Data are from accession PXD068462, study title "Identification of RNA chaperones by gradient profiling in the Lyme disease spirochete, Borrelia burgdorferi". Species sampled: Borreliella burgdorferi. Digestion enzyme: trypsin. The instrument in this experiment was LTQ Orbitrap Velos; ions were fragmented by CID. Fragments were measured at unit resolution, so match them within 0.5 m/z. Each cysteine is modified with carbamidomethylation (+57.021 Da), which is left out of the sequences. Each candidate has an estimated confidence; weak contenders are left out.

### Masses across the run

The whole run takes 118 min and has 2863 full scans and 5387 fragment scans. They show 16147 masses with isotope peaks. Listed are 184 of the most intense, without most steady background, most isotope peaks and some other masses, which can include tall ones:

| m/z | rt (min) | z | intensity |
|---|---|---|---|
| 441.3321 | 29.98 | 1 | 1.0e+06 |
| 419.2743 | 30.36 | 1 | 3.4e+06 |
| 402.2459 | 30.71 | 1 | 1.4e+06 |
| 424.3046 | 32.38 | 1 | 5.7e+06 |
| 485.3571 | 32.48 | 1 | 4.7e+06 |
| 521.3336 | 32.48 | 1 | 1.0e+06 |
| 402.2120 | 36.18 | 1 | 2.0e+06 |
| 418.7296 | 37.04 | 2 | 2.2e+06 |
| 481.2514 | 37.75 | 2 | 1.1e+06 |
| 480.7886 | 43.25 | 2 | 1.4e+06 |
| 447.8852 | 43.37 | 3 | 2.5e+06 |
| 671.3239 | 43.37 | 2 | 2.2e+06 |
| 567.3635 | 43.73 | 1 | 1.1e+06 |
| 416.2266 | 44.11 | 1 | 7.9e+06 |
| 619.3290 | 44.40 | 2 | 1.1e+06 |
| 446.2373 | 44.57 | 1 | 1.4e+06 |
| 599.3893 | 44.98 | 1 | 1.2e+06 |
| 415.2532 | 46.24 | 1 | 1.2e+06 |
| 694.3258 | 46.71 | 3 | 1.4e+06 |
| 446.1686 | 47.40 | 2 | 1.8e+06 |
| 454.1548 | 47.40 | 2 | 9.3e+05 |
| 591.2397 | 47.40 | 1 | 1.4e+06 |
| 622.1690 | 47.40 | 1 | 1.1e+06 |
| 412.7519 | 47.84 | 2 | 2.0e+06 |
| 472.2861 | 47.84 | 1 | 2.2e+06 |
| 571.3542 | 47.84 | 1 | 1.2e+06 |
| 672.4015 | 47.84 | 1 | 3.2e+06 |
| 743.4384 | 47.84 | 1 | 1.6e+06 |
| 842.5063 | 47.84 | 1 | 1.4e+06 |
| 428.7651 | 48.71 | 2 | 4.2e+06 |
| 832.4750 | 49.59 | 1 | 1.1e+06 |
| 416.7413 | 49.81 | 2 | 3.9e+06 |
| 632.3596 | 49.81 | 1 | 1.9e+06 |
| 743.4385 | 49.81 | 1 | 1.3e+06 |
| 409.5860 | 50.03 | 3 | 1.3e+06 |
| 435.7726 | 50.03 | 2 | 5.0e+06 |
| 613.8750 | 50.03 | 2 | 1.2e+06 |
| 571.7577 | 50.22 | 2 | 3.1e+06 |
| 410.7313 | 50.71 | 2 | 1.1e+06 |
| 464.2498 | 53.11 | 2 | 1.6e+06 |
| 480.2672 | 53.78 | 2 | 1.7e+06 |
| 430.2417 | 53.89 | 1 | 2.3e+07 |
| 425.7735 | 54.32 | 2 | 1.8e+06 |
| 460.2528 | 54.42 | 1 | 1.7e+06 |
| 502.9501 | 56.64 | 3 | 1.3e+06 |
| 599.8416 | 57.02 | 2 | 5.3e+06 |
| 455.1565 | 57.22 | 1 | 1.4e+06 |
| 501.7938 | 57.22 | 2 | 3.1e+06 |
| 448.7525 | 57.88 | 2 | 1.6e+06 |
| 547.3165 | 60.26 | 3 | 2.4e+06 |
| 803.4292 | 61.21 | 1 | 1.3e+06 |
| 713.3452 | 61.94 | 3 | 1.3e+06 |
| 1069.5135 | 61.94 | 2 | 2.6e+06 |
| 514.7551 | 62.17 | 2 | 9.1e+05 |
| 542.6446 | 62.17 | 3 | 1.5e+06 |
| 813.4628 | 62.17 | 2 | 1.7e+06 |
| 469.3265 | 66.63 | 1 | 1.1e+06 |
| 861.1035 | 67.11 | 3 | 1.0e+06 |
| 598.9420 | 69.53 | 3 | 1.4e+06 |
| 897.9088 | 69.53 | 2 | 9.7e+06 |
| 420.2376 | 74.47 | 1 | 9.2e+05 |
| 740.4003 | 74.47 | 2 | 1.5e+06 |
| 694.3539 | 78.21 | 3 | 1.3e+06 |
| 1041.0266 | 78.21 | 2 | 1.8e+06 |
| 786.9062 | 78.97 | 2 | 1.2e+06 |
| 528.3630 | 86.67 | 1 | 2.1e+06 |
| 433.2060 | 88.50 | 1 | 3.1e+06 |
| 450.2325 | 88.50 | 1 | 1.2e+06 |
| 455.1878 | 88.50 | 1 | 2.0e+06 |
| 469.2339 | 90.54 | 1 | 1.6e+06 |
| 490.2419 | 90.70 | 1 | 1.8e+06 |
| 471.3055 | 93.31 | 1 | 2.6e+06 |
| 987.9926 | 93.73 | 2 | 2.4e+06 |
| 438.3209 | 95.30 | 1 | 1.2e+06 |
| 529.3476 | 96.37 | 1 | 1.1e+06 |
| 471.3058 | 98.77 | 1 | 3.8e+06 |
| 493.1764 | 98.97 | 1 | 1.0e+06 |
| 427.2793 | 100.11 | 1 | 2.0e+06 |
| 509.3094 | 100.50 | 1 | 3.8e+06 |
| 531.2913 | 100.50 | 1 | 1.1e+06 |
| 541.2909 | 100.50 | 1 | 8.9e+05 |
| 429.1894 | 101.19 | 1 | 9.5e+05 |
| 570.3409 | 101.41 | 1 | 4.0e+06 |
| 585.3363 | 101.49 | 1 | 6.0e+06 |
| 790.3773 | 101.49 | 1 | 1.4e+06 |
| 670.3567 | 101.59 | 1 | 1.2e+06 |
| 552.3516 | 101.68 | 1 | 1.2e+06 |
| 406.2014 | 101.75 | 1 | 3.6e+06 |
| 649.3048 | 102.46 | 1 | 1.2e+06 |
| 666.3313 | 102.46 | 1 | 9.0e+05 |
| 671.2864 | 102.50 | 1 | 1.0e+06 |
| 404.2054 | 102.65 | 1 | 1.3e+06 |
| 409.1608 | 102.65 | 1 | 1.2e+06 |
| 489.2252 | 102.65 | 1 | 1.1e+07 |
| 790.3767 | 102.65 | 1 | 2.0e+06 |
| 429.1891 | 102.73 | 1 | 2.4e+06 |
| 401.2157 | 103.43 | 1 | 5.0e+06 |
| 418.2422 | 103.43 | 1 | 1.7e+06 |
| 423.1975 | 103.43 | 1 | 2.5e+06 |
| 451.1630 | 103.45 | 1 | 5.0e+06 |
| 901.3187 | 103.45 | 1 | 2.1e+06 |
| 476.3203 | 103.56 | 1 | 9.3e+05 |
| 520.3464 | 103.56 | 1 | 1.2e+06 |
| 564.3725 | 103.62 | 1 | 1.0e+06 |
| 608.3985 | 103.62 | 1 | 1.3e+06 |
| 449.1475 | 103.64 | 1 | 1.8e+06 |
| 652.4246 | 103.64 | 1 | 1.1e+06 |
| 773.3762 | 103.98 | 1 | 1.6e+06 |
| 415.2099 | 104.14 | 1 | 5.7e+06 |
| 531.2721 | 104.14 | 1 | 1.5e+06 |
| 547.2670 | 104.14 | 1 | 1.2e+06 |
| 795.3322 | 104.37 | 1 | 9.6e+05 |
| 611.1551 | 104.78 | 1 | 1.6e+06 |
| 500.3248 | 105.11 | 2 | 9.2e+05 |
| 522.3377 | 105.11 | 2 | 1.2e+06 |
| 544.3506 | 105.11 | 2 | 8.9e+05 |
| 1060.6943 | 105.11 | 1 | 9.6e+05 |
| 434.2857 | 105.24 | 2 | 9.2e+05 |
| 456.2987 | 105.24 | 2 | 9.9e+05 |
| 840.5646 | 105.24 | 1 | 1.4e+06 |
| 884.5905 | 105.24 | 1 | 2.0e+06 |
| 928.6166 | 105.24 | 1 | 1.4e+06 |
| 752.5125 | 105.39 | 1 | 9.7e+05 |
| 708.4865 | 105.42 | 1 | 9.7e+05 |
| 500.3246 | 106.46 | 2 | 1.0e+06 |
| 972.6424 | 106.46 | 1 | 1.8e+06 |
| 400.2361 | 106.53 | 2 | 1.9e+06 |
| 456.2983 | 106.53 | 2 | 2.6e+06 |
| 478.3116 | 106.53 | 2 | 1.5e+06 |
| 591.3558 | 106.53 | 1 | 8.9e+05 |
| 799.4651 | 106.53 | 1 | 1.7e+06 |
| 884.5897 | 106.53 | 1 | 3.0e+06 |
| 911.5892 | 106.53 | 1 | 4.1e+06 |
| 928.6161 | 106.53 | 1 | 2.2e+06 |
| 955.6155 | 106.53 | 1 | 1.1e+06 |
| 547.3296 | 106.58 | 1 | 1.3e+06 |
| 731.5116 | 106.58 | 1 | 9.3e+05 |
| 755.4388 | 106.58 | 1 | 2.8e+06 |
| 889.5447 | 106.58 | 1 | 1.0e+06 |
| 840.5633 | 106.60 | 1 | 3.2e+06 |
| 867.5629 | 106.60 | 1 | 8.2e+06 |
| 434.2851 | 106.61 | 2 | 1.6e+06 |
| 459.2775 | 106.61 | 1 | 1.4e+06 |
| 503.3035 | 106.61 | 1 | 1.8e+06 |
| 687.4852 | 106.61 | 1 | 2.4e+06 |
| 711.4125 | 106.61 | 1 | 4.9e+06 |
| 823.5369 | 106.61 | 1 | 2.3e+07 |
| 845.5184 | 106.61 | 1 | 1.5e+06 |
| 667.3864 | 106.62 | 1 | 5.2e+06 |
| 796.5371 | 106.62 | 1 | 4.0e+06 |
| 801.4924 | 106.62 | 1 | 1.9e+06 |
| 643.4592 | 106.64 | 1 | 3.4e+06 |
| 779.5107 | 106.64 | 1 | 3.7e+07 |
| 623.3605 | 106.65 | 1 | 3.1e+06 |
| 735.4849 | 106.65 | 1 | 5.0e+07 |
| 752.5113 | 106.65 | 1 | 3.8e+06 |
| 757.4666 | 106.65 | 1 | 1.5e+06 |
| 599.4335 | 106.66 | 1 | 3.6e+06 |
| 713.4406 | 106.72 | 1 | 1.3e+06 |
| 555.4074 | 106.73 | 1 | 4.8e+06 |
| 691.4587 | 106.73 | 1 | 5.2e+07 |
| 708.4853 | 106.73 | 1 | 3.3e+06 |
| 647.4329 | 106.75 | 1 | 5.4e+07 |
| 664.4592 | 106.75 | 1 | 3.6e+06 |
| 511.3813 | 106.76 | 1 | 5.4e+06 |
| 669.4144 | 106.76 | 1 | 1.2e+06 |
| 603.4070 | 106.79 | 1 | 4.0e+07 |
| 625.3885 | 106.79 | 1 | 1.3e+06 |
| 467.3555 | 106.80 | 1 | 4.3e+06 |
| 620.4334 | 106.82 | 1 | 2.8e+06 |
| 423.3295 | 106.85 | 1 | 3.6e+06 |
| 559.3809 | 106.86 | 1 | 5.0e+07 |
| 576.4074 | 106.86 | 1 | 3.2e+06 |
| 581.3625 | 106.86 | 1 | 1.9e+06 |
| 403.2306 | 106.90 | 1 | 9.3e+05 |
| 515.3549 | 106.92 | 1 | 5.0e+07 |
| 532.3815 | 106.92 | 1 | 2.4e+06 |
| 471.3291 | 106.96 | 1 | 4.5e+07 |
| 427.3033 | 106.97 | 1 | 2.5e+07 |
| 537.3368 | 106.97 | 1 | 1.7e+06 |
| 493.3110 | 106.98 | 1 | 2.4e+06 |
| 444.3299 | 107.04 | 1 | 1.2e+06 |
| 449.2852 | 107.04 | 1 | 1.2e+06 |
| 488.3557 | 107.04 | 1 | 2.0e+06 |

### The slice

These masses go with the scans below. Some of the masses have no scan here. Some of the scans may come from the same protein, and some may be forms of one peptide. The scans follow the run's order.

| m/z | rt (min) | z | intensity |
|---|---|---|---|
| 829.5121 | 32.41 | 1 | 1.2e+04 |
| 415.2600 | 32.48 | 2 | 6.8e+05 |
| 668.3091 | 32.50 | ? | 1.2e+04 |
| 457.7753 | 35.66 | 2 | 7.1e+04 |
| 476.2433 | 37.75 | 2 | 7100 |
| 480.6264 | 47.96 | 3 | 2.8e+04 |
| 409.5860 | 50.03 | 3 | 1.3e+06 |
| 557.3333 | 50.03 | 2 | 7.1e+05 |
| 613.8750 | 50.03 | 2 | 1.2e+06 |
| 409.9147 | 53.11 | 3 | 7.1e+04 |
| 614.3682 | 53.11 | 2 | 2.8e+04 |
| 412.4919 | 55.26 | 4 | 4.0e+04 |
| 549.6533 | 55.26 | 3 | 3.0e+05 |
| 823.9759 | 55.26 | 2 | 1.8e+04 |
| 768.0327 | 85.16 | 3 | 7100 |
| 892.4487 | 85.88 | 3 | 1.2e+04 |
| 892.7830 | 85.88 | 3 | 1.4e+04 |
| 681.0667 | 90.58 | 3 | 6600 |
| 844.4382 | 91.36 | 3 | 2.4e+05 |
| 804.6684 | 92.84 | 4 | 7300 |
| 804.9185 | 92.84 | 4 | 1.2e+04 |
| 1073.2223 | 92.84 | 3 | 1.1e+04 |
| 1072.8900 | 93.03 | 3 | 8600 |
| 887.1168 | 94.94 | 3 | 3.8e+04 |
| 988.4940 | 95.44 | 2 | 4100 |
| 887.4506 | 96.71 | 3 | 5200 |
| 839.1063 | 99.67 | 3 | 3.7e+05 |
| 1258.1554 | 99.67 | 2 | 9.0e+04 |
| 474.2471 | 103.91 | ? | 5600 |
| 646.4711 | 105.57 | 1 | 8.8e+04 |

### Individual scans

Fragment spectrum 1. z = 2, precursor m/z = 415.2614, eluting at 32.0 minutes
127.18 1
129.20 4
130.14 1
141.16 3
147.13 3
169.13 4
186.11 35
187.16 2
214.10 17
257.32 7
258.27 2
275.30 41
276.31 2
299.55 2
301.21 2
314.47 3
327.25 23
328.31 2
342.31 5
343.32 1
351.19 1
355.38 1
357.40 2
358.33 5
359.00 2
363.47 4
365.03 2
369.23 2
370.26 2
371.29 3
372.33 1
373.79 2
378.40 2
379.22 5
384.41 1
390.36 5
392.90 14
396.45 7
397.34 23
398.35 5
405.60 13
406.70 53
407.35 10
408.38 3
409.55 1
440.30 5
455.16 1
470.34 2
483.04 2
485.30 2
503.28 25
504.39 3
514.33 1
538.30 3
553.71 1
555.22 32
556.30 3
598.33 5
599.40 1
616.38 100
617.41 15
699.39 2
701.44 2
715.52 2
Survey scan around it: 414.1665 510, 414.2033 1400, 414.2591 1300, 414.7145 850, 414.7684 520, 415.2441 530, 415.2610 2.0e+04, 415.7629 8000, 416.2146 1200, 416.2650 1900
Assignments:
  147.13 y1 +K
  275.30 y2 +K
  390.36 y3 +D
  503.28 y4 +I
  616.38 y5 +L
  358.33 y6 2+ +V
  214.10 b2 +NV
  327.25 b3 +L
  440.30 b4 +I
  555.22 b5 +D
  129.20 y1-H2O
  485.30 y4-H2O
  598.33 y5-H2O
  538.30 b5-NH3
  186.11 a2
  504.39 y4 isotope
  556.30 b5 isotope
  617.41 y5 isotope
Potential peptides: {"NVLIDKK": 0.99}

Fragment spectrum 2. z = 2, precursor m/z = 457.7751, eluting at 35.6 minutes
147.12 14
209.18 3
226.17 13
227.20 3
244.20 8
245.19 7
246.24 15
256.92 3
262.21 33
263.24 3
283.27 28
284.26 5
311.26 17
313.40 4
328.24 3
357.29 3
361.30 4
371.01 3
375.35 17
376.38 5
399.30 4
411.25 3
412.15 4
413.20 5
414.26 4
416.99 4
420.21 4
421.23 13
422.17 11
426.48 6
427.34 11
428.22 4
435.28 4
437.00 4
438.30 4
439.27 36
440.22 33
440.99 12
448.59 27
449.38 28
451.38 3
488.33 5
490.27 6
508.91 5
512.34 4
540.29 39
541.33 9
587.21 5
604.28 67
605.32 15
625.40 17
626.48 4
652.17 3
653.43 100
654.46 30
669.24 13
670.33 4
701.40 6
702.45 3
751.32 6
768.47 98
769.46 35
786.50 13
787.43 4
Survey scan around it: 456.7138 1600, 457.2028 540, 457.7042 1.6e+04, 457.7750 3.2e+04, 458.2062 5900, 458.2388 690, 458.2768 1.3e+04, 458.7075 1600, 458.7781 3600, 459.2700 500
Assignments:
  147.12 y1 +K
  262.21 y2 +D
  375.35 y3 +I
  488.33 y4 +L
  701.40 y6 +NV
  328.24 b3 +GRN
  427.34 b4 +V
  540.29 b5 +L
  653.43 b6 +I
  768.47 b7 +D
  244.20 y2-H2O
  357.29 y3-H2O
  311.26 b3-NH3
  399.30 a4
  512.34 a5
  625.40 a6
  376.38 y3 isotope
  428.22 b4 isotope
  541.33 b5 isotope
  654.46 b6 isotope
  702.45 y6 isotope
  769.46 b7 isotope
Potential peptides: {"GRNVLIDK": 0.99}

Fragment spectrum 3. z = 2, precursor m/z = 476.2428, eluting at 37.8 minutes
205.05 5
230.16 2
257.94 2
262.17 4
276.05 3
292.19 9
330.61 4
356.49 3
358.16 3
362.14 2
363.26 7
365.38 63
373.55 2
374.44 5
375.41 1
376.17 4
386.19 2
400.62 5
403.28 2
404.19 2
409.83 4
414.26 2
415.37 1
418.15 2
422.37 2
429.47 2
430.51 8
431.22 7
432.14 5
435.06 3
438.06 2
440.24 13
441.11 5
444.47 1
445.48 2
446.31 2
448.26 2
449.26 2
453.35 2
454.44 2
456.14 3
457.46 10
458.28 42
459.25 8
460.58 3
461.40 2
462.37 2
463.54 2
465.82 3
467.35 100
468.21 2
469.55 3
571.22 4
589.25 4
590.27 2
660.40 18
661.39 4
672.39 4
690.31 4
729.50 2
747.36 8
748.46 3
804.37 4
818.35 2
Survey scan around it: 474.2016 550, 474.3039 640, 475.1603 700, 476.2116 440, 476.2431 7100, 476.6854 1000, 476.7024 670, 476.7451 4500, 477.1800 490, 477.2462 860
Assignments:
  262.17 y2 +KD
  363.26 y3 +T
  660.40 y6 +PTV
  747.36 y7 +S
  804.37 y8 +G
  205.05 b2 +FG
  292.19 b3 +S
  589.25 b6 +PTV
  690.31 b7 +T
  818.35 b8 +K
  365.38 y7-H2O 2+
  571.22 b6-H2O
  672.39 b7-H2O
  467.35 precursor-H2O 2+
  590.27 b6 isotope
  661.39 y6 isotope
  748.46 y7 isotope
Potential peptides: {"FGSPTVTKD": 0.99}

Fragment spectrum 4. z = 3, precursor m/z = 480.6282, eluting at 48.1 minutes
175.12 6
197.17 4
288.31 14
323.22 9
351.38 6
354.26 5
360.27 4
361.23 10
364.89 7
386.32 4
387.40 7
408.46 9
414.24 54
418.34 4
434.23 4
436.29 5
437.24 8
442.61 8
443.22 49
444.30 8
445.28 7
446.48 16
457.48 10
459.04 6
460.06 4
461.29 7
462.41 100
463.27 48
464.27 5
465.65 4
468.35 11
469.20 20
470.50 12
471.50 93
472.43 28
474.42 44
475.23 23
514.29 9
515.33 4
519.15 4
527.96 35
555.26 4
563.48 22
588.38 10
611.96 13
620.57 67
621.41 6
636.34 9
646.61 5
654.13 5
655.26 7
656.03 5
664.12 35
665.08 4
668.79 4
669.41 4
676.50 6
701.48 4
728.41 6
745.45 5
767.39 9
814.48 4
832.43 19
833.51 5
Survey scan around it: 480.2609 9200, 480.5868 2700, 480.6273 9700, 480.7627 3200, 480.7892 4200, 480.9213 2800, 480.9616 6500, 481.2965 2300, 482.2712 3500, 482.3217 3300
Assignments:
  175.12 y1 +R
  360.27 y3 +KG
  457.48 y4 +P
  514.29 y5 +G
  728.41 y7 +TL
  364.89 y7 2+
  527.96 y10 2+ +VKV
  563.48 y11 2+ +A
  620.57 y12 2+ +N
  664.12 y13 2+ +S
  443.22 y13 3+
  386.32 b4
  468.35 b5-NH3
  414.24 y8 2+ or y12 3+
  515.33 y5 isotope
Potential peptides: {"LSNAVKVTLGPKGR": 0.99}

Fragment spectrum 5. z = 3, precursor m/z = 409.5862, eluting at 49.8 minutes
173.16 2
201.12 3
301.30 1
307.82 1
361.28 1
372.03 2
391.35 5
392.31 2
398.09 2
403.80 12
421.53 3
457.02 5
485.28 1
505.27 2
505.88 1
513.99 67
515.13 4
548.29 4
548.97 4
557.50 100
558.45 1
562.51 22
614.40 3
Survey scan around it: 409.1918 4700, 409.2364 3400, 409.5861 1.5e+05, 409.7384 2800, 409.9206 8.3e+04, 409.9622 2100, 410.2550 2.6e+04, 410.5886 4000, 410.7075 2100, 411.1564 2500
Relative to scan 4, this peptide measures about 213.13 Da lighter. Moved by the same mass, divided by the ion's charge: that scan's y10 2+ to 421.53 (y8 2+ here), y11 2+ to 457.02 (y9 2+ here), y12 2+ to 513.99 (y10 2+ here), y13 2+ to 557.50 (y11 2+ here).
Assignments:
  614.40 y6
  421.53 y8 2+ +VK
  457.02 y9 2+ +A
  513.99 y10 2+ +N
  557.50 y11 2+ +S
  201.12 b2 +LS
  485.28 b5 +NAV
  548.29 y11-H2O 2+
  173.16 a2
  403.80 precursor-H2O 3+
Potential peptides: {"LSNAVKVTLGPK": 0.99}

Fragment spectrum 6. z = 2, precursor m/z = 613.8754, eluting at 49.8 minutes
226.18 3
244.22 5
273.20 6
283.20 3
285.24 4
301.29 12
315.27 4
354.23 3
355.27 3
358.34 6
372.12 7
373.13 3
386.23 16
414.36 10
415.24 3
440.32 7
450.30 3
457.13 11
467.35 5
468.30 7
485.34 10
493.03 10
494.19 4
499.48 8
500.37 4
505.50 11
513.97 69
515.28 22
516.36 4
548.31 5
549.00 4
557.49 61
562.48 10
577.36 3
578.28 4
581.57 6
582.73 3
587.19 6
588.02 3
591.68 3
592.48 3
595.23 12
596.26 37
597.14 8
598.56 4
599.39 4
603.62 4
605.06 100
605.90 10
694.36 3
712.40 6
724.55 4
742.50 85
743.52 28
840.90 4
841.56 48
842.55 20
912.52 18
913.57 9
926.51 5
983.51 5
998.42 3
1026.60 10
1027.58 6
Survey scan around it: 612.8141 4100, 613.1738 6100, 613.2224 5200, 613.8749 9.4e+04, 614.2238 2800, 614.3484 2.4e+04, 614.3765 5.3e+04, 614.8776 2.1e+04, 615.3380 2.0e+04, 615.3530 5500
The same neutral mass as scan 5, at another charge and at about the same time. Recurring here: scan 5's b5, y10 2+ and y11 2+.
Assignments:
  244.22 y2 +PK
  301.29 y3 +G
  414.36 y4 +L
  515.28 y5 +T
  742.50 y7 +KV
  841.56 y8 +V
  912.52 y9 +A
  1026.60 y10 +N
  513.97 y10 2+
  557.49 y11 2+ +S
  315.27 b3 +LSN
  386.23 b4 +A
  485.34 b5 +V
  712.40 b7 +KV
  926.51 b9 +TL
  983.51 b10 +G
  226.18 y2-H2O
  283.20 y3-H2O
  724.55 y7-H2O
  467.35 b5-H2O
  468.30 b5-NH3
  595.23 b6-H2O
  694.36 b7-H2O
  358.34 a4
  457.13 y9 2+ or a5
  605.06 precursor-H2O 2+
  415.24 y4 isotope
  516.36 y5 isotope
  743.52 y7 isotope
  842.55 y8 isotope
  913.57 y9 isotope
  1027.58 y10 isotope
Potential peptides: {"LSNAVKVTLGPK": 0.99}

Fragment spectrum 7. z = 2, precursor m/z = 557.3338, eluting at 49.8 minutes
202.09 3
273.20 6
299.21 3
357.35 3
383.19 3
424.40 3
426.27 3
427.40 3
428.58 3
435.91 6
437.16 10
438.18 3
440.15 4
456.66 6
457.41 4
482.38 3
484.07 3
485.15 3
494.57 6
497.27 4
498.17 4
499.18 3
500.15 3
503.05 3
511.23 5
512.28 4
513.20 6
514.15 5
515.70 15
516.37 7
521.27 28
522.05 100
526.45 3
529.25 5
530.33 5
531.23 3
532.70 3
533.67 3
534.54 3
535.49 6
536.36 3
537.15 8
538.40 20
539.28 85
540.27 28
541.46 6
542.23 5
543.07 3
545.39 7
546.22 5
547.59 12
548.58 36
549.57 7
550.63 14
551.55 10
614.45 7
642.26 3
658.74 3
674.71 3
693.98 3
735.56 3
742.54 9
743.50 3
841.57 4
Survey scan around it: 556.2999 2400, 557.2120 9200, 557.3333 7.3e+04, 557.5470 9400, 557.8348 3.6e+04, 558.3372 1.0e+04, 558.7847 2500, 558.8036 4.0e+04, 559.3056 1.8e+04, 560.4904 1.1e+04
Against scan 6, the neutral mass is about 113.08 Da lighter. The two peak together, so the shorter may have broken off the longer in the ion source. The peaks in common include that scan's y7 and y8. Shifted by that mass: scan 6's b3 to 202.09 (b2 here), b4 to 273.20 (b3 here).
Assignments:
  614.45 y6
  742.54 y7 +K
  841.57 y8 +V
  202.09 b2 +SN
  273.20 b3 +A
  482.38 b5-H2O
  548.58 precursor-H2O 2+
  743.50 y7 isotope
Potential peptides: {"SNAVKVTLGPK": 0.99}

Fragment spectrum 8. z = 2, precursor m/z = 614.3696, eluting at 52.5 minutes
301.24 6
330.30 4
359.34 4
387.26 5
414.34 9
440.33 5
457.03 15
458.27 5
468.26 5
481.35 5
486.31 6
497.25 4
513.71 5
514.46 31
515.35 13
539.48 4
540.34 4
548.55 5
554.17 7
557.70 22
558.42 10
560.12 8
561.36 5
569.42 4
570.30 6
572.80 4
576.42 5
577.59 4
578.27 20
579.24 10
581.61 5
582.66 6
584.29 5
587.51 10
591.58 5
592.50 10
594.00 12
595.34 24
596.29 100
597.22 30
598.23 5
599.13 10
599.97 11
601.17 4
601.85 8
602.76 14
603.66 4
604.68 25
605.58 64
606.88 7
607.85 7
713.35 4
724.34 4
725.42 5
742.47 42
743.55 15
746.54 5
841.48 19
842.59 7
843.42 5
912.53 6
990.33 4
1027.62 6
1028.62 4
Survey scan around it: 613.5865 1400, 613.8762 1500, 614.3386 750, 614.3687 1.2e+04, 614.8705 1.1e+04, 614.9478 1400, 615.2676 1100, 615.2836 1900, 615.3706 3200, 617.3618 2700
Compared with scan 5, this peptide measures about 0.99 Da heavier. Shared peaks include that scan's y9 2+, y10 2+ and y11 2+.
Assignments:
  301.24 y3 +GPK
  414.34 y4 +L
  742.47 y7 +KVT
  841.48 y8 +V
  912.53 y9 +A
  457.03 y9 2+
  1027.62 y10 +N[+0.9840]
  514.46 y10 2+
  557.70 y11 2+ +S
  387.26 b4
  486.31 b5 +V
  713.35 b7 +KV
  497.25 y5-H2O
  725.42 y7-NH3
  468.26 b5-H2O
  596.29 b6-H2O
  359.34 a4
  605.58 precursor-H2O 2+
  597.22 b6-H2O isotope
  743.55 y7 isotope
  842.59 y8 isotope
  1028.62 y10 isotope
Potential peptides: {"LSN[+0.9840]AVKVTLGPK": 0.99}

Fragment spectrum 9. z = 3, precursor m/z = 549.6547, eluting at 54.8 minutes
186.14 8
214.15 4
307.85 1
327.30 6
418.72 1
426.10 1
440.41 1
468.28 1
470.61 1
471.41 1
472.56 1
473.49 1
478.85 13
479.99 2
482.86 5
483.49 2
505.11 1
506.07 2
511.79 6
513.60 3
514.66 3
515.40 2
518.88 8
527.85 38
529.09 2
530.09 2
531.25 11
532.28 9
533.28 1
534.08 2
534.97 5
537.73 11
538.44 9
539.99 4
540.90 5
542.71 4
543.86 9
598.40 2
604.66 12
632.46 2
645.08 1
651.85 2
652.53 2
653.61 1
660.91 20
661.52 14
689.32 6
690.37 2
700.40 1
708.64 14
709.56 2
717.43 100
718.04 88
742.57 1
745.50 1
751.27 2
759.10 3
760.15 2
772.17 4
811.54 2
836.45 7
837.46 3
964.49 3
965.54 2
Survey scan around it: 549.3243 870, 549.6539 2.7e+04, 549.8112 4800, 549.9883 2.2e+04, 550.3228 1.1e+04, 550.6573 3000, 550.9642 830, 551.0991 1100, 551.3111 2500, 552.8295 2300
Relative to scan 1, this peptide measures about 817.43 Da heavier. Recurring here: scan 1's b2 and b3. Moved by the same mass: scan 1's y1 to 964.49 (y9 here).
Assignments:
  632.46 y6
  689.32 y7 +G
  836.45 y8 +F
  964.49 y9 +K
  482.86 y9 2+
  604.66 y11 2+ +DK
  660.91 y12 2+ +I
  717.43 y13 2+ +L
  478.85 y13 3+
  511.79 y14 3+ +V
  214.15 b2 +NV
  327.30 b3 +L
  537.73 y10-H2O 2+
  708.64 y13-H2O 2+
  186.14 a2
  543.86 precursor-H2O 3+
  690.37 y7 isotope
  837.46 y8 isotope
  965.54 y9 isotope
Potential peptides: {"NVLIDKKFGSPTVTK": 0.99}

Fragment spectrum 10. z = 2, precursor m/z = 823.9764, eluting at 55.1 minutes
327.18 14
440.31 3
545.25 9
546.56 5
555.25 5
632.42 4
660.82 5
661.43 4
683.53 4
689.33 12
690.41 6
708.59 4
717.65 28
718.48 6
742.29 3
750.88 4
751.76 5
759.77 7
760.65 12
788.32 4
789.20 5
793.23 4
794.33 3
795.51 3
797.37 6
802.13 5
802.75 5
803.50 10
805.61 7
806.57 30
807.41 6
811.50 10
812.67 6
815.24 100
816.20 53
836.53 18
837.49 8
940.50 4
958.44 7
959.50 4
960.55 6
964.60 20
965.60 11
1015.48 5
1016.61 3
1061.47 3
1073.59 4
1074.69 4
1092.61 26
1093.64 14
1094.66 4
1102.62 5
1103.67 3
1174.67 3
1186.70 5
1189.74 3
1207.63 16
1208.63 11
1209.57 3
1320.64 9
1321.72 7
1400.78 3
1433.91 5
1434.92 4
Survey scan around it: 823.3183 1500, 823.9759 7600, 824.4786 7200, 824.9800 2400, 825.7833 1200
The same neutral mass as scan 9, in a different charge state and at about the same time. Recurring here: scan 9's b3, y6, y7, y8, y9, y12 2+ and y13 2+.
Assignments:
  545.25 y5
  632.42 y6 +S
  689.33 y7 +G
  836.53 y8 +F
  964.60 y9 +K
  1092.61 y10 +K
  1207.63 y11 +D
  1320.64 y12 +I
  660.82 y12 2+
  1433.91 y13 +L
  717.65 y13 2+
  327.18 b3 +NVL
  440.31 b4 +I
  555.25 b5 +D
  811.50 b7 +KK
  958.44 b8 +F
  1015.48 b9 +G
  1102.62 b10 +S
  940.50 b8-H2O
  815.24 precursor-H2O 2+
  690.41 y7 isotope
  812.67 b7 isotope
  837.49 y8 isotope
  959.50 b8 isotope
  965.60 y9 isotope
  1016.61 b9 isotope
  1093.64 y10 isotope
  1103.67 b10 isotope
  1208.63 y11 isotope
  1321.72 y12 isotope
  1434.92 y13 isotope
Potential peptides: {"NVLIDKKFGSPTVTK": 0.99}

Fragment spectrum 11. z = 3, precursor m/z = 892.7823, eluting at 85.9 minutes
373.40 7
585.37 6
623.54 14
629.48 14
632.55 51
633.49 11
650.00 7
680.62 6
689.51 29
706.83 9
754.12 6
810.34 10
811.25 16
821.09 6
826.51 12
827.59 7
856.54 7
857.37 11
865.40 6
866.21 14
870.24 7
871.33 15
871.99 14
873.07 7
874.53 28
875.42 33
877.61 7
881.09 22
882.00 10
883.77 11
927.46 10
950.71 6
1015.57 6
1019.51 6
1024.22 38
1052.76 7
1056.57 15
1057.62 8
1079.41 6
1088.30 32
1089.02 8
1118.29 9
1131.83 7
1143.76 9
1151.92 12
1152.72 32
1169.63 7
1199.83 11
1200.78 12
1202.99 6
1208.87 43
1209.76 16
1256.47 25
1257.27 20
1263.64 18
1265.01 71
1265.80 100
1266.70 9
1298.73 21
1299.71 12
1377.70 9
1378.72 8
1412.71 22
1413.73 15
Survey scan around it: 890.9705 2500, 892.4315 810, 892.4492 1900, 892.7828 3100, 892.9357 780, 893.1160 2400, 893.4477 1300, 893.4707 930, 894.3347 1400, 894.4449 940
Assignments:
  373.40 y3 +LLK
  629.48 y6 +GAQ
  1019.51 y9 +ENM[+15.9949]
  1263.64 y11 +PF
  632.55 y11 2+
  1377.70 y12 +N
  689.51 y12 2+
  754.12 y13 2+ +E
  810.34 y14 2+ +L
  875.42 y15 2+ +E
  927.46 b9
  1056.57 b10 +E
  1169.63 b11 +L
  585.37 b11 2+
  1298.73 b12 +E
  650.00 b12 2+
  1412.71 b13 +N
  706.83 b13 2+
  950.71 b17 2+
  1024.22 b18 2+ +M[+15.9949]
  1052.76 b19 2+ +G
  1088.30 b20 2+ +A
  1151.92 b21 2+ +Q
  1208.87 b22 2+ +L
  1265.01 b23 2+ +L
  866.21 y15-H2O 2+
  1199.83 b22-H2O 2+
  1057.62 b10 isotope
  1299.71 b12 isotope
  1378.72 y12 isotope
  1413.73 b13 isotope
Potential peptides: {"DGVSVAREIELENPFENM[+15.9949]GAQLLK picked at isotope +1": 0.95}

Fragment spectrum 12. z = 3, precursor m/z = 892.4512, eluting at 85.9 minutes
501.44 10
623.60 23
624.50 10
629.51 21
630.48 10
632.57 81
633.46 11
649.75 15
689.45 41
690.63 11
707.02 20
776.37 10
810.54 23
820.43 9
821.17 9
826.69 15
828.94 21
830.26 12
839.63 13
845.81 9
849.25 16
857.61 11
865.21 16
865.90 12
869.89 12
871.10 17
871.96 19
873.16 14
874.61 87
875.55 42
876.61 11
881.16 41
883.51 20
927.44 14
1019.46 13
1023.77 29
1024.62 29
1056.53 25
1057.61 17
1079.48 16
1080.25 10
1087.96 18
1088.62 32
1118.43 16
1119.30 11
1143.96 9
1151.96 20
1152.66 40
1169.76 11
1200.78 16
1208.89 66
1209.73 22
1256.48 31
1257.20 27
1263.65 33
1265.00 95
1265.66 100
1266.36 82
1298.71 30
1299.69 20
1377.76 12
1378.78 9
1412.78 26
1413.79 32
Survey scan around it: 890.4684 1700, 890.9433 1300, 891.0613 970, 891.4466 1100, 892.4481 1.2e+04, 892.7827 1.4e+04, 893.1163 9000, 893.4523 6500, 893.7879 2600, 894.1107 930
Assignments:
  501.44 y4
  629.51 y6 +GA
  776.37 y7 +M[+15.9949]
  1019.46 y9 +EN
  1263.65 y11 +PF
  632.57 y11 2+
  1377.76 y12 +N
  689.45 y12 2+
  810.54 y14 2+ +LE
  927.44 b9
  1056.53 b10 +E
  1169.76 b11 +L
  1298.71 b12 +E
  1412.78 b13 +N
  707.02 b13 2+
  828.94 b15 2+ +PF
  1087.96 b20 2+
  1208.89 b22 2+ +QL
  1265.00 b23 2+ +L
  630.48 y6 isotope
  1057.61 b10 isotope
  1299.69 b12 isotope
  1378.78 y12 isotope
Potential peptides: {"DGVSVAREIELENPFENM[+15.9949]GAQLLK": 0.99}

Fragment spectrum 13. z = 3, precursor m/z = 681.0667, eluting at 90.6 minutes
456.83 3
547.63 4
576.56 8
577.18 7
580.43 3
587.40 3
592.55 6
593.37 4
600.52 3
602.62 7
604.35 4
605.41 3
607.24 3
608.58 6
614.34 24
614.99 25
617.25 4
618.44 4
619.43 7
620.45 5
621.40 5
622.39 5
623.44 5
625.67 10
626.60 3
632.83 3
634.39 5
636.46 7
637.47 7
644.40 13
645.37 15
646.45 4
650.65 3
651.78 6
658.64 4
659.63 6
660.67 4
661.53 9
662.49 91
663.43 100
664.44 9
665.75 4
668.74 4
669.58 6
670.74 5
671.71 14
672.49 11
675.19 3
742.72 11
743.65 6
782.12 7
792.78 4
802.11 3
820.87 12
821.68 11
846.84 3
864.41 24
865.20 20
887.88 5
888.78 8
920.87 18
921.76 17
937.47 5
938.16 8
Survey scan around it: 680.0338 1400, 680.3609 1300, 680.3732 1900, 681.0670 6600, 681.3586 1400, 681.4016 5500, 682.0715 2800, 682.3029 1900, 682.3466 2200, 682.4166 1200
Assignments:
  820.87 y16 2+
  864.41 y17 2+ +S
  920.87 y18 2+ +L
  614.34 y6 or y12 2+
  742.72 y7 or y14 2+
Potential peptides: {"SLLSGVEKLSN[+0.9840]AVKVTLGPK": 0.40}

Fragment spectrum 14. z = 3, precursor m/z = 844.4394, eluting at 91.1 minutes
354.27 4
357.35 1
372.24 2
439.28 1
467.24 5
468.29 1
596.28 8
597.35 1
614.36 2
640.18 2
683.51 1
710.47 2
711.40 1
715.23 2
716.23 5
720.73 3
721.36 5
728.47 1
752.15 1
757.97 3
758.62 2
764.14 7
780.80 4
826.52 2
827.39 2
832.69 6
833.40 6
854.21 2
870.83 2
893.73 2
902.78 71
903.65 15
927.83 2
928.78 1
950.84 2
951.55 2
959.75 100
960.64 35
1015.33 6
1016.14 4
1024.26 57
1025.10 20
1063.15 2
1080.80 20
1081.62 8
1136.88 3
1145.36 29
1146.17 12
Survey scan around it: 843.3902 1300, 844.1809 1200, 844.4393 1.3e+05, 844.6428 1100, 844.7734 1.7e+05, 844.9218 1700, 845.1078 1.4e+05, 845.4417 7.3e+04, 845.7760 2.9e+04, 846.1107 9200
Assignments:
  716.23 y13 2+
  780.80 y14 2+ +E
  902.78 y16 2+ +PF
  959.75 y17 2+ +N
  1024.26 y18 2+ +E
  1080.80 y19 2+ +L
  720.73 y19 3+
  1145.36 y20 2+ +E
  354.27 b3-H2O
  467.24 b4-H2O
  468.29 b4-H2O isotope
Potential peptides: {"EIELENPFENM[+15.9949]GAQLLKEVAIK": 0.90}

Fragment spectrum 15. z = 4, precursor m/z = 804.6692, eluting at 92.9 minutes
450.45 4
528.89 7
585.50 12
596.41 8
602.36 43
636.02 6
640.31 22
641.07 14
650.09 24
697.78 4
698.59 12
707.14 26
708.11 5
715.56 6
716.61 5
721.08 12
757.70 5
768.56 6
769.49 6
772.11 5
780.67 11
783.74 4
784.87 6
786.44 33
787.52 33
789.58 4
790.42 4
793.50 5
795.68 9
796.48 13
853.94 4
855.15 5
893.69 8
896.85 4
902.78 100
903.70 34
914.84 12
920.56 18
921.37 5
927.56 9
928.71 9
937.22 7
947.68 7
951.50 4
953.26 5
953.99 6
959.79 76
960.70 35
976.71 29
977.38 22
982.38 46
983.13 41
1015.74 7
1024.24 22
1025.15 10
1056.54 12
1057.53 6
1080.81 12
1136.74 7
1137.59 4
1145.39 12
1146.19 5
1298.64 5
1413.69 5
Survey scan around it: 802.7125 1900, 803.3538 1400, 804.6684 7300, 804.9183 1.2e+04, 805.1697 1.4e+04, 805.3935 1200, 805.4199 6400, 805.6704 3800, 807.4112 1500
Relative to scan 12, the neutral mass is about 540.32 Da heavier. Shared peaks include that scan's b9, b10, b12 and b13 2+. Shifted by that mass, divided by the ion's charge: that scan's y11 2+ to 902.78 (y16 2+ here), y12 2+ to 959.79 (y17 2+ here), y14 2+ to 1080.81 (y19 2+ here).
Assignments:
  780.67 y14 2+
  853.94 y15 2+ +F
  902.78 y16 2+ +P
  602.36 y16 3+
  959.79 y17 2+ +N
  640.31 y17 3+
  1080.81 y19 2+ +LE
  721.08 y19 3+
  1145.39 y20 2+ +E
  920.56 y24 3+
  982.38 y26 3+ +SV
  927.56 b9
  1056.54 b10 +E
  528.89 b10 2+
  1298.64 b12 +LE
  650.09 b12 2+
  707.14 b13 2+ +N
  1413.69 y13-NH3
  796.48 b8-H2O
  786.44 a8
  585.50 b11 2+ or y11 2+
  1024.24 y18 2+ or b18 2+
  1057.53 b10 isotope
Potential peptides: {"DGVSVAREIELENPFENM[+15.9949]GAQLLKEVAIK": 0.90}

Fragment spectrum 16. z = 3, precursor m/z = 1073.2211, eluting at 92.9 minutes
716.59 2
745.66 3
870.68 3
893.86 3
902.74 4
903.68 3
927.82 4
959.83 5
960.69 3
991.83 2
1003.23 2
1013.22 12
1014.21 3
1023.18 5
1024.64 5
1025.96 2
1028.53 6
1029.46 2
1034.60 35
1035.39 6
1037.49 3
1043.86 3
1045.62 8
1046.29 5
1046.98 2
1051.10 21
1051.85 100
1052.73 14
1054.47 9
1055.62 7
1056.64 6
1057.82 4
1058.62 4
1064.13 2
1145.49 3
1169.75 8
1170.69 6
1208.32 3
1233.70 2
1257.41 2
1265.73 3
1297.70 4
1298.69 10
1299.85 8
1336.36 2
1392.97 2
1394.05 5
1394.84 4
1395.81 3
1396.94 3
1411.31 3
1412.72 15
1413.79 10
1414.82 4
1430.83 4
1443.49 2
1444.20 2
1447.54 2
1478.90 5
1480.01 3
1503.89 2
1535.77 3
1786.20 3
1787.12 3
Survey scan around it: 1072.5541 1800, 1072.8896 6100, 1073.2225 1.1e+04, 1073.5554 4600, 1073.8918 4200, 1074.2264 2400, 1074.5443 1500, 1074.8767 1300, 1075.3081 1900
Assignments:
  1430.83 y13
  902.74 y16 2+ +PFE
  1034.60 y28 3+
  1298.69 b12
  1265.73 b23 2+
  1535.77 b28 2+
  1169.75 y11 or b11
Potential peptides: {"DGVSVAREIELEN[+0.9840]PFENM[+15.9949]GAQLLKEVAIK picked at isotope +1": 0.40, "DGVSVAREIELENPFEN[+0.9840]M[+15.9949]GAQLLKEVAIK picked at isotope +1": 0.25, "DGVSVAREIELENPFENM[+15.9949]GAQ[+0.9840]LLKEVAIK picked at isotope +1": 0.25}

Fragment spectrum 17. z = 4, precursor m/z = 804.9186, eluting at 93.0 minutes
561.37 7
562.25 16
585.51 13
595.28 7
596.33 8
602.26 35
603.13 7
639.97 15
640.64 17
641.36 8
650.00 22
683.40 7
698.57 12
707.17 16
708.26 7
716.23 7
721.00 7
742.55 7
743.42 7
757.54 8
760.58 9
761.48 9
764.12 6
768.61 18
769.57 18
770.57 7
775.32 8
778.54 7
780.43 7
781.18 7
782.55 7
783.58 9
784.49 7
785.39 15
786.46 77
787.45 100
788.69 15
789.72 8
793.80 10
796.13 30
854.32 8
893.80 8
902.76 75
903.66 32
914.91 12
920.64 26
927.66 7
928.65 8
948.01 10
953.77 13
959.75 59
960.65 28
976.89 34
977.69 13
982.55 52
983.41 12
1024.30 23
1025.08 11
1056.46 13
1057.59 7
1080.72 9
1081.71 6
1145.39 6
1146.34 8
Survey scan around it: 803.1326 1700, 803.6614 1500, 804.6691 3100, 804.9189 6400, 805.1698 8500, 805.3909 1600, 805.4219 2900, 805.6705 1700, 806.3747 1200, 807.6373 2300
Assignments:
  780.43 y14 2+
  854.32 y15 2+ +F
  902.76 y16 2+ +P
  602.26 y16 3+
  959.75 y17 2+ +N
  1080.72 y19 2+ +LE
  1145.39 y20 2+ +E
  982.55 y26 3+
  927.66 b9
  1056.46 b10 +E
  650.00 b12 2+ +LE
  782.55 y7-H2O
  783.58 y7-NH3
  585.51 b11 2+ or y11 2+
  1024.30 y18 2+ or b18 2+
  1057.59 b10 isotope
Potential peptides: {"DGVSVAREIELENPFENM[+15.9949]GAQLLKEVAIK picked at isotope +1": 0.50, "DGVSVAREIELEN[+0.9840]PFENM[+15.9949]GAQLLKEVAIK": 0.20, "DGVSVAREIELENPFEN[+0.9840]M[+15.9949]GAQLLKEVAIK": 0.10}

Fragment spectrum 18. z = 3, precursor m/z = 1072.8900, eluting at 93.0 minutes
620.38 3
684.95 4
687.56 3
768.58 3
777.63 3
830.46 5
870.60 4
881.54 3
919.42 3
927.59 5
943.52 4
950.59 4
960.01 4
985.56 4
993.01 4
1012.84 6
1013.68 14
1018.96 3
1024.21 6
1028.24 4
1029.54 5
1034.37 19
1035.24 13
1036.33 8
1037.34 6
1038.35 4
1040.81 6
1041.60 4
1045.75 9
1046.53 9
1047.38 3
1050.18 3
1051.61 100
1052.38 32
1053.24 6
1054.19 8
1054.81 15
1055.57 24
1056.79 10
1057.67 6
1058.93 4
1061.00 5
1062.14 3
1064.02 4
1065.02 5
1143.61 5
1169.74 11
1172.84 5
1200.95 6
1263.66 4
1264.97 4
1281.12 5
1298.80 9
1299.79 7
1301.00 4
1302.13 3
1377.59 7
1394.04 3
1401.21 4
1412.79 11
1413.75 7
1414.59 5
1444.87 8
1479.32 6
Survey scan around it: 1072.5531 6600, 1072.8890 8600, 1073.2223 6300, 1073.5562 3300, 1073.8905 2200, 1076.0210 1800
Assignments:
  687.56 y6
  927.59 b9
  1298.80 b12 +ELE
  1412.79 b13 +N
  1479.32 b27 2+
  1169.74 b11 or y11
  1299.79 b12 isotope
  1413.75 b13 isotope
Potential peptides: {"DGVSVAREIELENPFEN[+0.9840]M[+15.9949]GAQLLKEVAIK": 0.35, "DGVSVAREIELENPFENM[+15.9949]GAQLLKEVAIK picked at isotope +1": 0.25, "DGVSVAREIELEN[+0.9840]PFENM[+15.9949]GAQLLKEVAIK": 0.25}

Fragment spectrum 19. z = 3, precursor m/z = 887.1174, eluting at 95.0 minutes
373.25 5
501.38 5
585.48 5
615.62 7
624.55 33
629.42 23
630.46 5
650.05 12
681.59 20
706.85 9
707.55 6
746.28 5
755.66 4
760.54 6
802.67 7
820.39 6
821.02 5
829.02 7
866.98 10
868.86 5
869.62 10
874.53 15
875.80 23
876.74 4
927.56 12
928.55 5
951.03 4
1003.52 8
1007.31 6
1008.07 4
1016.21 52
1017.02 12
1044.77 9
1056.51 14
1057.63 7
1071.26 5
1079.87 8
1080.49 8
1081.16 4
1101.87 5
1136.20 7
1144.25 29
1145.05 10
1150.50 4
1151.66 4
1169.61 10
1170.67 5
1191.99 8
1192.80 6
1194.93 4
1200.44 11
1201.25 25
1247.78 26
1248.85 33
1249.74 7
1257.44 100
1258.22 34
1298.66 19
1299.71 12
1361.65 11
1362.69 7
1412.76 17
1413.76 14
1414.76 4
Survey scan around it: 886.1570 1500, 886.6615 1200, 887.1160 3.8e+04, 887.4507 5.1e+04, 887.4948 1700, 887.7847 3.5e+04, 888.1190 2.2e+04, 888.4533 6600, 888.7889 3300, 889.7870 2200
Against scan 12, the neutral mass is about 16.00 Da lighter. Recurring here: scan 12's b10, b11, b12, b13, b13 2+, b15 2+, y4 and y6. Shifted by that mass, divided by the ion's charge: scan 12's b22 2+ to 1200.44, b23 2+ to 1257.44, y7 to 760.54, y9 to 1003.52, y11 to 1247.78.
Assignments:
  373.25 y3 +LLK
  501.38 y4 +Q
  629.42 y6 +GA
  760.54 y7 +M
  874.53 y8 +N
  1003.52 y9 +E
  1150.50 y10 +F
  1247.78 y11 +P
  624.55 y11 2+
  1361.65 y12 +N
  681.59 y12 2+
  802.67 y14 2+ +LE
  866.98 y15 2+ +E
  1101.87 y19 2+
  1194.93 y21 2+ +SV
  927.56 b9
  1056.51 b10 +E
  1169.61 b11 +L
  585.48 b11 2+
  1298.66 b12 +E
  650.05 b12 2+
  1412.76 b13 +N
  706.85 b13 2+
  829.02 b15 2+ +PF
  1016.21 b18 2+ +ENM
  1044.77 b19 2+ +G
  1144.25 b21 2+ +AQ
  1200.44 b22 2+ +L
  1257.44 b23 2+ +L
  630.46 y6 isotope
  928.55 b9 isotope
  1057.63 b10 isotope
  1170.67 b11 isotope
  1299.71 b12 isotope
  1362.69 y12 isotope
  1413.76 b13 isotope
Potential peptides: {"DGVSVAREIELENPFENMGAQLLK": 0.99}

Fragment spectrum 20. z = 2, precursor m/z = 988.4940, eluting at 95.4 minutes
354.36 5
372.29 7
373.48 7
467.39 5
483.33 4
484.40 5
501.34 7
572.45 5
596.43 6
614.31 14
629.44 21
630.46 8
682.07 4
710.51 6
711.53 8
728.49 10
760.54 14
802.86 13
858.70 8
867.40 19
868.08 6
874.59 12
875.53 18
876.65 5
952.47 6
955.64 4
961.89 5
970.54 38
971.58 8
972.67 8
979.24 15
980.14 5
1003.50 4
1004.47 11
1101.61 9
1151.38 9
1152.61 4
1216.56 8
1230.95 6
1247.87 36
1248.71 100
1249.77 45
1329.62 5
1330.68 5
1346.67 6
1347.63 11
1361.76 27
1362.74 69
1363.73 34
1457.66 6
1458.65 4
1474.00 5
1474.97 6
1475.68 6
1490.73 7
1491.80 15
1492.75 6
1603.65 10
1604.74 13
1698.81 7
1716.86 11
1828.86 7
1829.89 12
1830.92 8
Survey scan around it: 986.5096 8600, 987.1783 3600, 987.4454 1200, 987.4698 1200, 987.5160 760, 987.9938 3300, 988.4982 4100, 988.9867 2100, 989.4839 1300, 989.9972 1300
Against scan 19, the neutral mass is about 683.36 Da lighter. Shared peaks include that scan's y4, y6, y7, y12 2+, y14 2+ and y15 2+.
Assignments:
  501.34 y4
  572.45 y5 +A
  629.44 y6 +G
  760.54 y7 +M
  875.53 y8 +N[+0.9840]
  1004.47 y9 +E
  1248.71 y11 +PF
  1362.74 y12 +N
  682.07 y12 2+
  1491.80 y13 +E
  1604.74 y14 +L
  802.86 y14 2+
  867.40 y15 2+ +E
  372.29 b3 +EIE
  614.31 b5 +LE
  728.49 b6 +N
  972.67 b8 +PF
  1101.61 b9 +E
  1216.56 b10 +N[+0.9840]
  1347.63 b11 +M
  1475.68 b13 +GA
  1603.65 b14 +Q
  1716.86 b15 +L
  1829.89 b16 +L
  483.33 y4-H2O
  484.40 y4-NH3
  858.70 y15-H2O 2+
  354.36 b3-H2O
  467.39 b4-H2O
  596.43 b5-H2O
  710.51 b6-H2O
  955.64 b8-NH3
  1329.62 b11-H2O
  1457.66 b13-H2O
  1698.81 b15-H2O
  630.46 y6 isotope
  876.65 y8 isotope
  1249.77 y11 isotope
  1363.73 y12 isotope
  1492.75 y13 isotope
  1830.92 b16 isotope
Potential peptides: {"EIELENPFEN[+0.9840]MGAQLLK": 0.98}

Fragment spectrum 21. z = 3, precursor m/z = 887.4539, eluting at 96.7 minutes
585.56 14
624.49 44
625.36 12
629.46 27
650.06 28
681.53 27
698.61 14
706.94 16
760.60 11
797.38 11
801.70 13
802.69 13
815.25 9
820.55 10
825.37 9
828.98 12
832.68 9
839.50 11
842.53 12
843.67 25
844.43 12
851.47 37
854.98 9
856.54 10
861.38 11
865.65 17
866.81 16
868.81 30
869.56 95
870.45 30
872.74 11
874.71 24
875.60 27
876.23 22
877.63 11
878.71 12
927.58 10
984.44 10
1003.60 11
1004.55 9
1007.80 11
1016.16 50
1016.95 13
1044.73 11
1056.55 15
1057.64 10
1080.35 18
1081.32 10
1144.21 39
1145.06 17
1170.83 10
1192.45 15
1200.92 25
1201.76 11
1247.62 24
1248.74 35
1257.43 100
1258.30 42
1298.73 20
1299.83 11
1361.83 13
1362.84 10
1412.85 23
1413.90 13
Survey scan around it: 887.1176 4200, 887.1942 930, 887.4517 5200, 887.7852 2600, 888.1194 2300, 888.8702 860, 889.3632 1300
Assignments:
  629.46 y6
  760.60 y7 +M
  874.71 y8 +N
  1003.60 y9 +E
  1247.62 y11 +PF
  624.49 y11 2+
  1361.83 y12 +N
  681.53 y12 2+
  802.69 y14 2+ +LE
  927.58 b9
  1056.55 b10 +E
  585.56 b11 2+ +L
  1298.73 b12 +E
  650.06 b12 2+
  1412.85 b13 +N
  706.94 b13 2+
  828.98 b15 2+ +PF
  1016.16 b18 2+ +ENM
  1044.73 b19 2+ +G
  1080.35 b20 2+ +A
  1144.21 b21 2+ +Q
  1200.92 b22 2+ +L
  1257.43 b23 2+ +L
  856.54 y8-H2O
  1004.55 y9 isotope
  1057.64 b10 isotope
  1299.83 b12 isotope
  1362.84 y12 isotope
  1413.90 b13 isotope
Potential peptides: {"DGVSVAREIELENPFENMGAQLLK picked at isotope +1": 0.98}

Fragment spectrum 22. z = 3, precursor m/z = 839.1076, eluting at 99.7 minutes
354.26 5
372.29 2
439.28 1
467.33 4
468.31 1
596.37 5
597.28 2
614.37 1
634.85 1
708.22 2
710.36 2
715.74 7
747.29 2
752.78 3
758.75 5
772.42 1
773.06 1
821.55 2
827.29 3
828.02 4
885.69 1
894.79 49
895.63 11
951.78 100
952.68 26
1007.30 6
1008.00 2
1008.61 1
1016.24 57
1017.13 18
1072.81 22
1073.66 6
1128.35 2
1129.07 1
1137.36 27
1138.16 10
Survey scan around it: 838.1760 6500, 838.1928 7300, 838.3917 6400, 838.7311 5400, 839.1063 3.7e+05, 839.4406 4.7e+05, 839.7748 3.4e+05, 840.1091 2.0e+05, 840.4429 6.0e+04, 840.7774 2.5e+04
Against scan 14, this peptide measures about 16.00 Da lighter. Moved by the same mass, divided by the ion's charge: that scan's y16 2+ to 894.79, y17 2+ to 951.78, y18 2+ to 1016.24, y19 2+ to 1072.81, y19 3+ to 715.74.
Assignments:
  894.79 y16 2+
  951.78 y17 2+ +N
  1016.24 y18 2+ +E
  1072.81 y19 2+ +L
  715.74 y19 3+
  1137.36 y20 2+ +E
  758.75 y20 3+
  354.26 b3-H2O
  467.33 b4-H2O
  596.37 b5-H2O
  468.31 b4-H2O isotope
  597.28 b5-H2O isotope
Potential peptides: {"EIELENPFENMGAQLLKEVAIK": 0.90}

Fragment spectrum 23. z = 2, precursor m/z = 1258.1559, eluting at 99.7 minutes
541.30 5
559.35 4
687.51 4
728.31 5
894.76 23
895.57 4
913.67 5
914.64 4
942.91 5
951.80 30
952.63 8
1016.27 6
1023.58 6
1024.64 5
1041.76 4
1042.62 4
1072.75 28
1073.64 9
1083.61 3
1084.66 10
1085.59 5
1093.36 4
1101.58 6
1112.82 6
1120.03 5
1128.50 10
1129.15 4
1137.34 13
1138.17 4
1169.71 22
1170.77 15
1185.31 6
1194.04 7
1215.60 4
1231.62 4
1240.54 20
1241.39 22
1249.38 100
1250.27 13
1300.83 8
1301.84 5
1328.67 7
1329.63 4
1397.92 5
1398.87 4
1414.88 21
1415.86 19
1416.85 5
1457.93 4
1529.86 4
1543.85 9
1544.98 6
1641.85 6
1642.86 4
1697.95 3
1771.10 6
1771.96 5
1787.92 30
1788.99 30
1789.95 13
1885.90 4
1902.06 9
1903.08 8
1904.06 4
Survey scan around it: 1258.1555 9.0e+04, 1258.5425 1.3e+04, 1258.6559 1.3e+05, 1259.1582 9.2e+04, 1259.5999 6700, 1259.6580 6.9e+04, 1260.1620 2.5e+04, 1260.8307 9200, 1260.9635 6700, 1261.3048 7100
The same neutral mass as scan 22, at another charge and at about the same time. Shared peaks include that scan's y16 2+, y17 2+, y18 2+, y19 2+ and y20 2+.
Assignments:
  559.35 y5
  687.51 y6 +K
  913.67 y8 +LL
  1041.76 y9 +Q
  1112.82 y10 +A
  1169.71 y11 +G
  1300.83 y12 +M
  1414.88 y13 +N
  1543.85 y14 +E
  1787.92 y16 +PF
  894.76 y16 2+
  1902.06 y17 +N
  951.80 y17 2+
  1016.27 y18 2+ +E
  1072.75 y19 2+ +L
  1137.34 y20 2+ +E
  728.31 b6
  1101.58 b9 +PFE
  1215.60 b10 +N
  541.30 y5-H2O
  1023.58 y9-H2O
  1083.61 b9-H2O
  1328.67 b11-H2O
  1697.95 b15-H2O
  1128.50 b20 2+ or y20-H2O 2+
  1249.38 precursor-H2O 2+
  1170.77 y11 isotope
  1301.84 y12 isotope
  1415.86 y13 isotope
  1544.98 y14 isotope
  1788.99 y16 isotope
  1903.08 y17 isotope
Potential peptides: {"EIELENPFENMGAQLLKEVAIK": 0.99}

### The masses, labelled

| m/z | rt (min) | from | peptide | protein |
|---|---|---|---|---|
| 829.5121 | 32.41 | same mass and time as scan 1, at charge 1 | NVLIDKK | groEL |
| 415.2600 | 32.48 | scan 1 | NVLIDKK | groEL |
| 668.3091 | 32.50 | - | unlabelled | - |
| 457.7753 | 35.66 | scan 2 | GRNVLIDK | groEL |
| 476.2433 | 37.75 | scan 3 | FGSPTVTKD | groEL |
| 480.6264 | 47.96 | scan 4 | LSNAVKVTLGPKGR | groEL |
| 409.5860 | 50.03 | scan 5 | LSNAVKVTLGPK | groEL |
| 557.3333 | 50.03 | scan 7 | SNAVKVTLGPK | groEL |
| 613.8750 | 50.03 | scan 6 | LSNAVKVTLGPK | groEL |
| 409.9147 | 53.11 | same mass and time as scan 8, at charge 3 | LSN[+0.9840]AVKVTLGPK | groEL |
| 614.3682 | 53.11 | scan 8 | LSN[+0.9840]AVKVTLGPK | groEL |
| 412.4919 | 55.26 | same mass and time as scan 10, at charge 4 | NVLIDKKFGSPTVTK | groEL |
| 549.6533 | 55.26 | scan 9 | NVLIDKKFGSPTVTK | groEL |
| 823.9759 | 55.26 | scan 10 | NVLIDKKFGSPTVTK | groEL |
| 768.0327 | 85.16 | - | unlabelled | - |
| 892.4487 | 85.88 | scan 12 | DGVSVAREIELENPFENM[+15.9949]GAQLLK | groEL |
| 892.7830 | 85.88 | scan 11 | DGVSVAREIELENPFENM[+15.9949]GAQLLK picked at isotope +1 | groEL |
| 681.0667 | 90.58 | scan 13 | SLLSGVEKLSN[+0.9840]AVKVTLGPK (only a guess) | groEL, if the peptide is right |
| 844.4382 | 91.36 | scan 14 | EIELENPFENM[+15.9949]GAQLLKEVAIK | groEL |
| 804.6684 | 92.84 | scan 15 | DGVSVAREIELENPFENM[+15.9949]GAQLLKEVAIK | groEL |
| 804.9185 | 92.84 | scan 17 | DGVSVAREIELENPFENM[+15.9949]GAQLLKEVAIK picked at isotope +1 (uncertain) | groEL, if the peptide is right |
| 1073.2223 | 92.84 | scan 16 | DGVSVAREIELEN[+0.9840]PFENM[+15.9949]GAQLLKEVAIK picked at isotope +1 (uncertain) | groEL |
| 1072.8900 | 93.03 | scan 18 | DGVSVAREIELENPFEN[+0.9840]M[+15.9949]GAQLLKEVAIK (uncertain) | groEL |
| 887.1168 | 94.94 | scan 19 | DGVSVAREIELENPFENMGAQLLK | groEL |
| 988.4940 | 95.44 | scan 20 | EIELENPFEN[+0.9840]MGAQLLK | groEL |
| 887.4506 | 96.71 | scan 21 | DGVSVAREIELENPFENMGAQLLK picked at isotope +1 | groEL |
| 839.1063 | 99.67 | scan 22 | EIELENPFENMGAQLLKEVAIK | groEL |
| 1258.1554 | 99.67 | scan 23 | EIELENPFENMGAQLLKEVAIK | groEL |
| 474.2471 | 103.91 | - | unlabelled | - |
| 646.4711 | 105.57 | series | probably a PEG-type polymer or detergent, in a series with steps of C2H4O | - |

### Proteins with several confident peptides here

- Scans 1, 2, 3, 4, 5, 6, 7, 8, 9, 10, 11, 12, 14, 15, 16, 18, 19, 20, 21, 22 and 23: 11 peptides of Chaperonin GroEL (groEL, P0C923). These scans cover residues 22-79 of its 545 residues. Scans 13 and 17 may belong here too.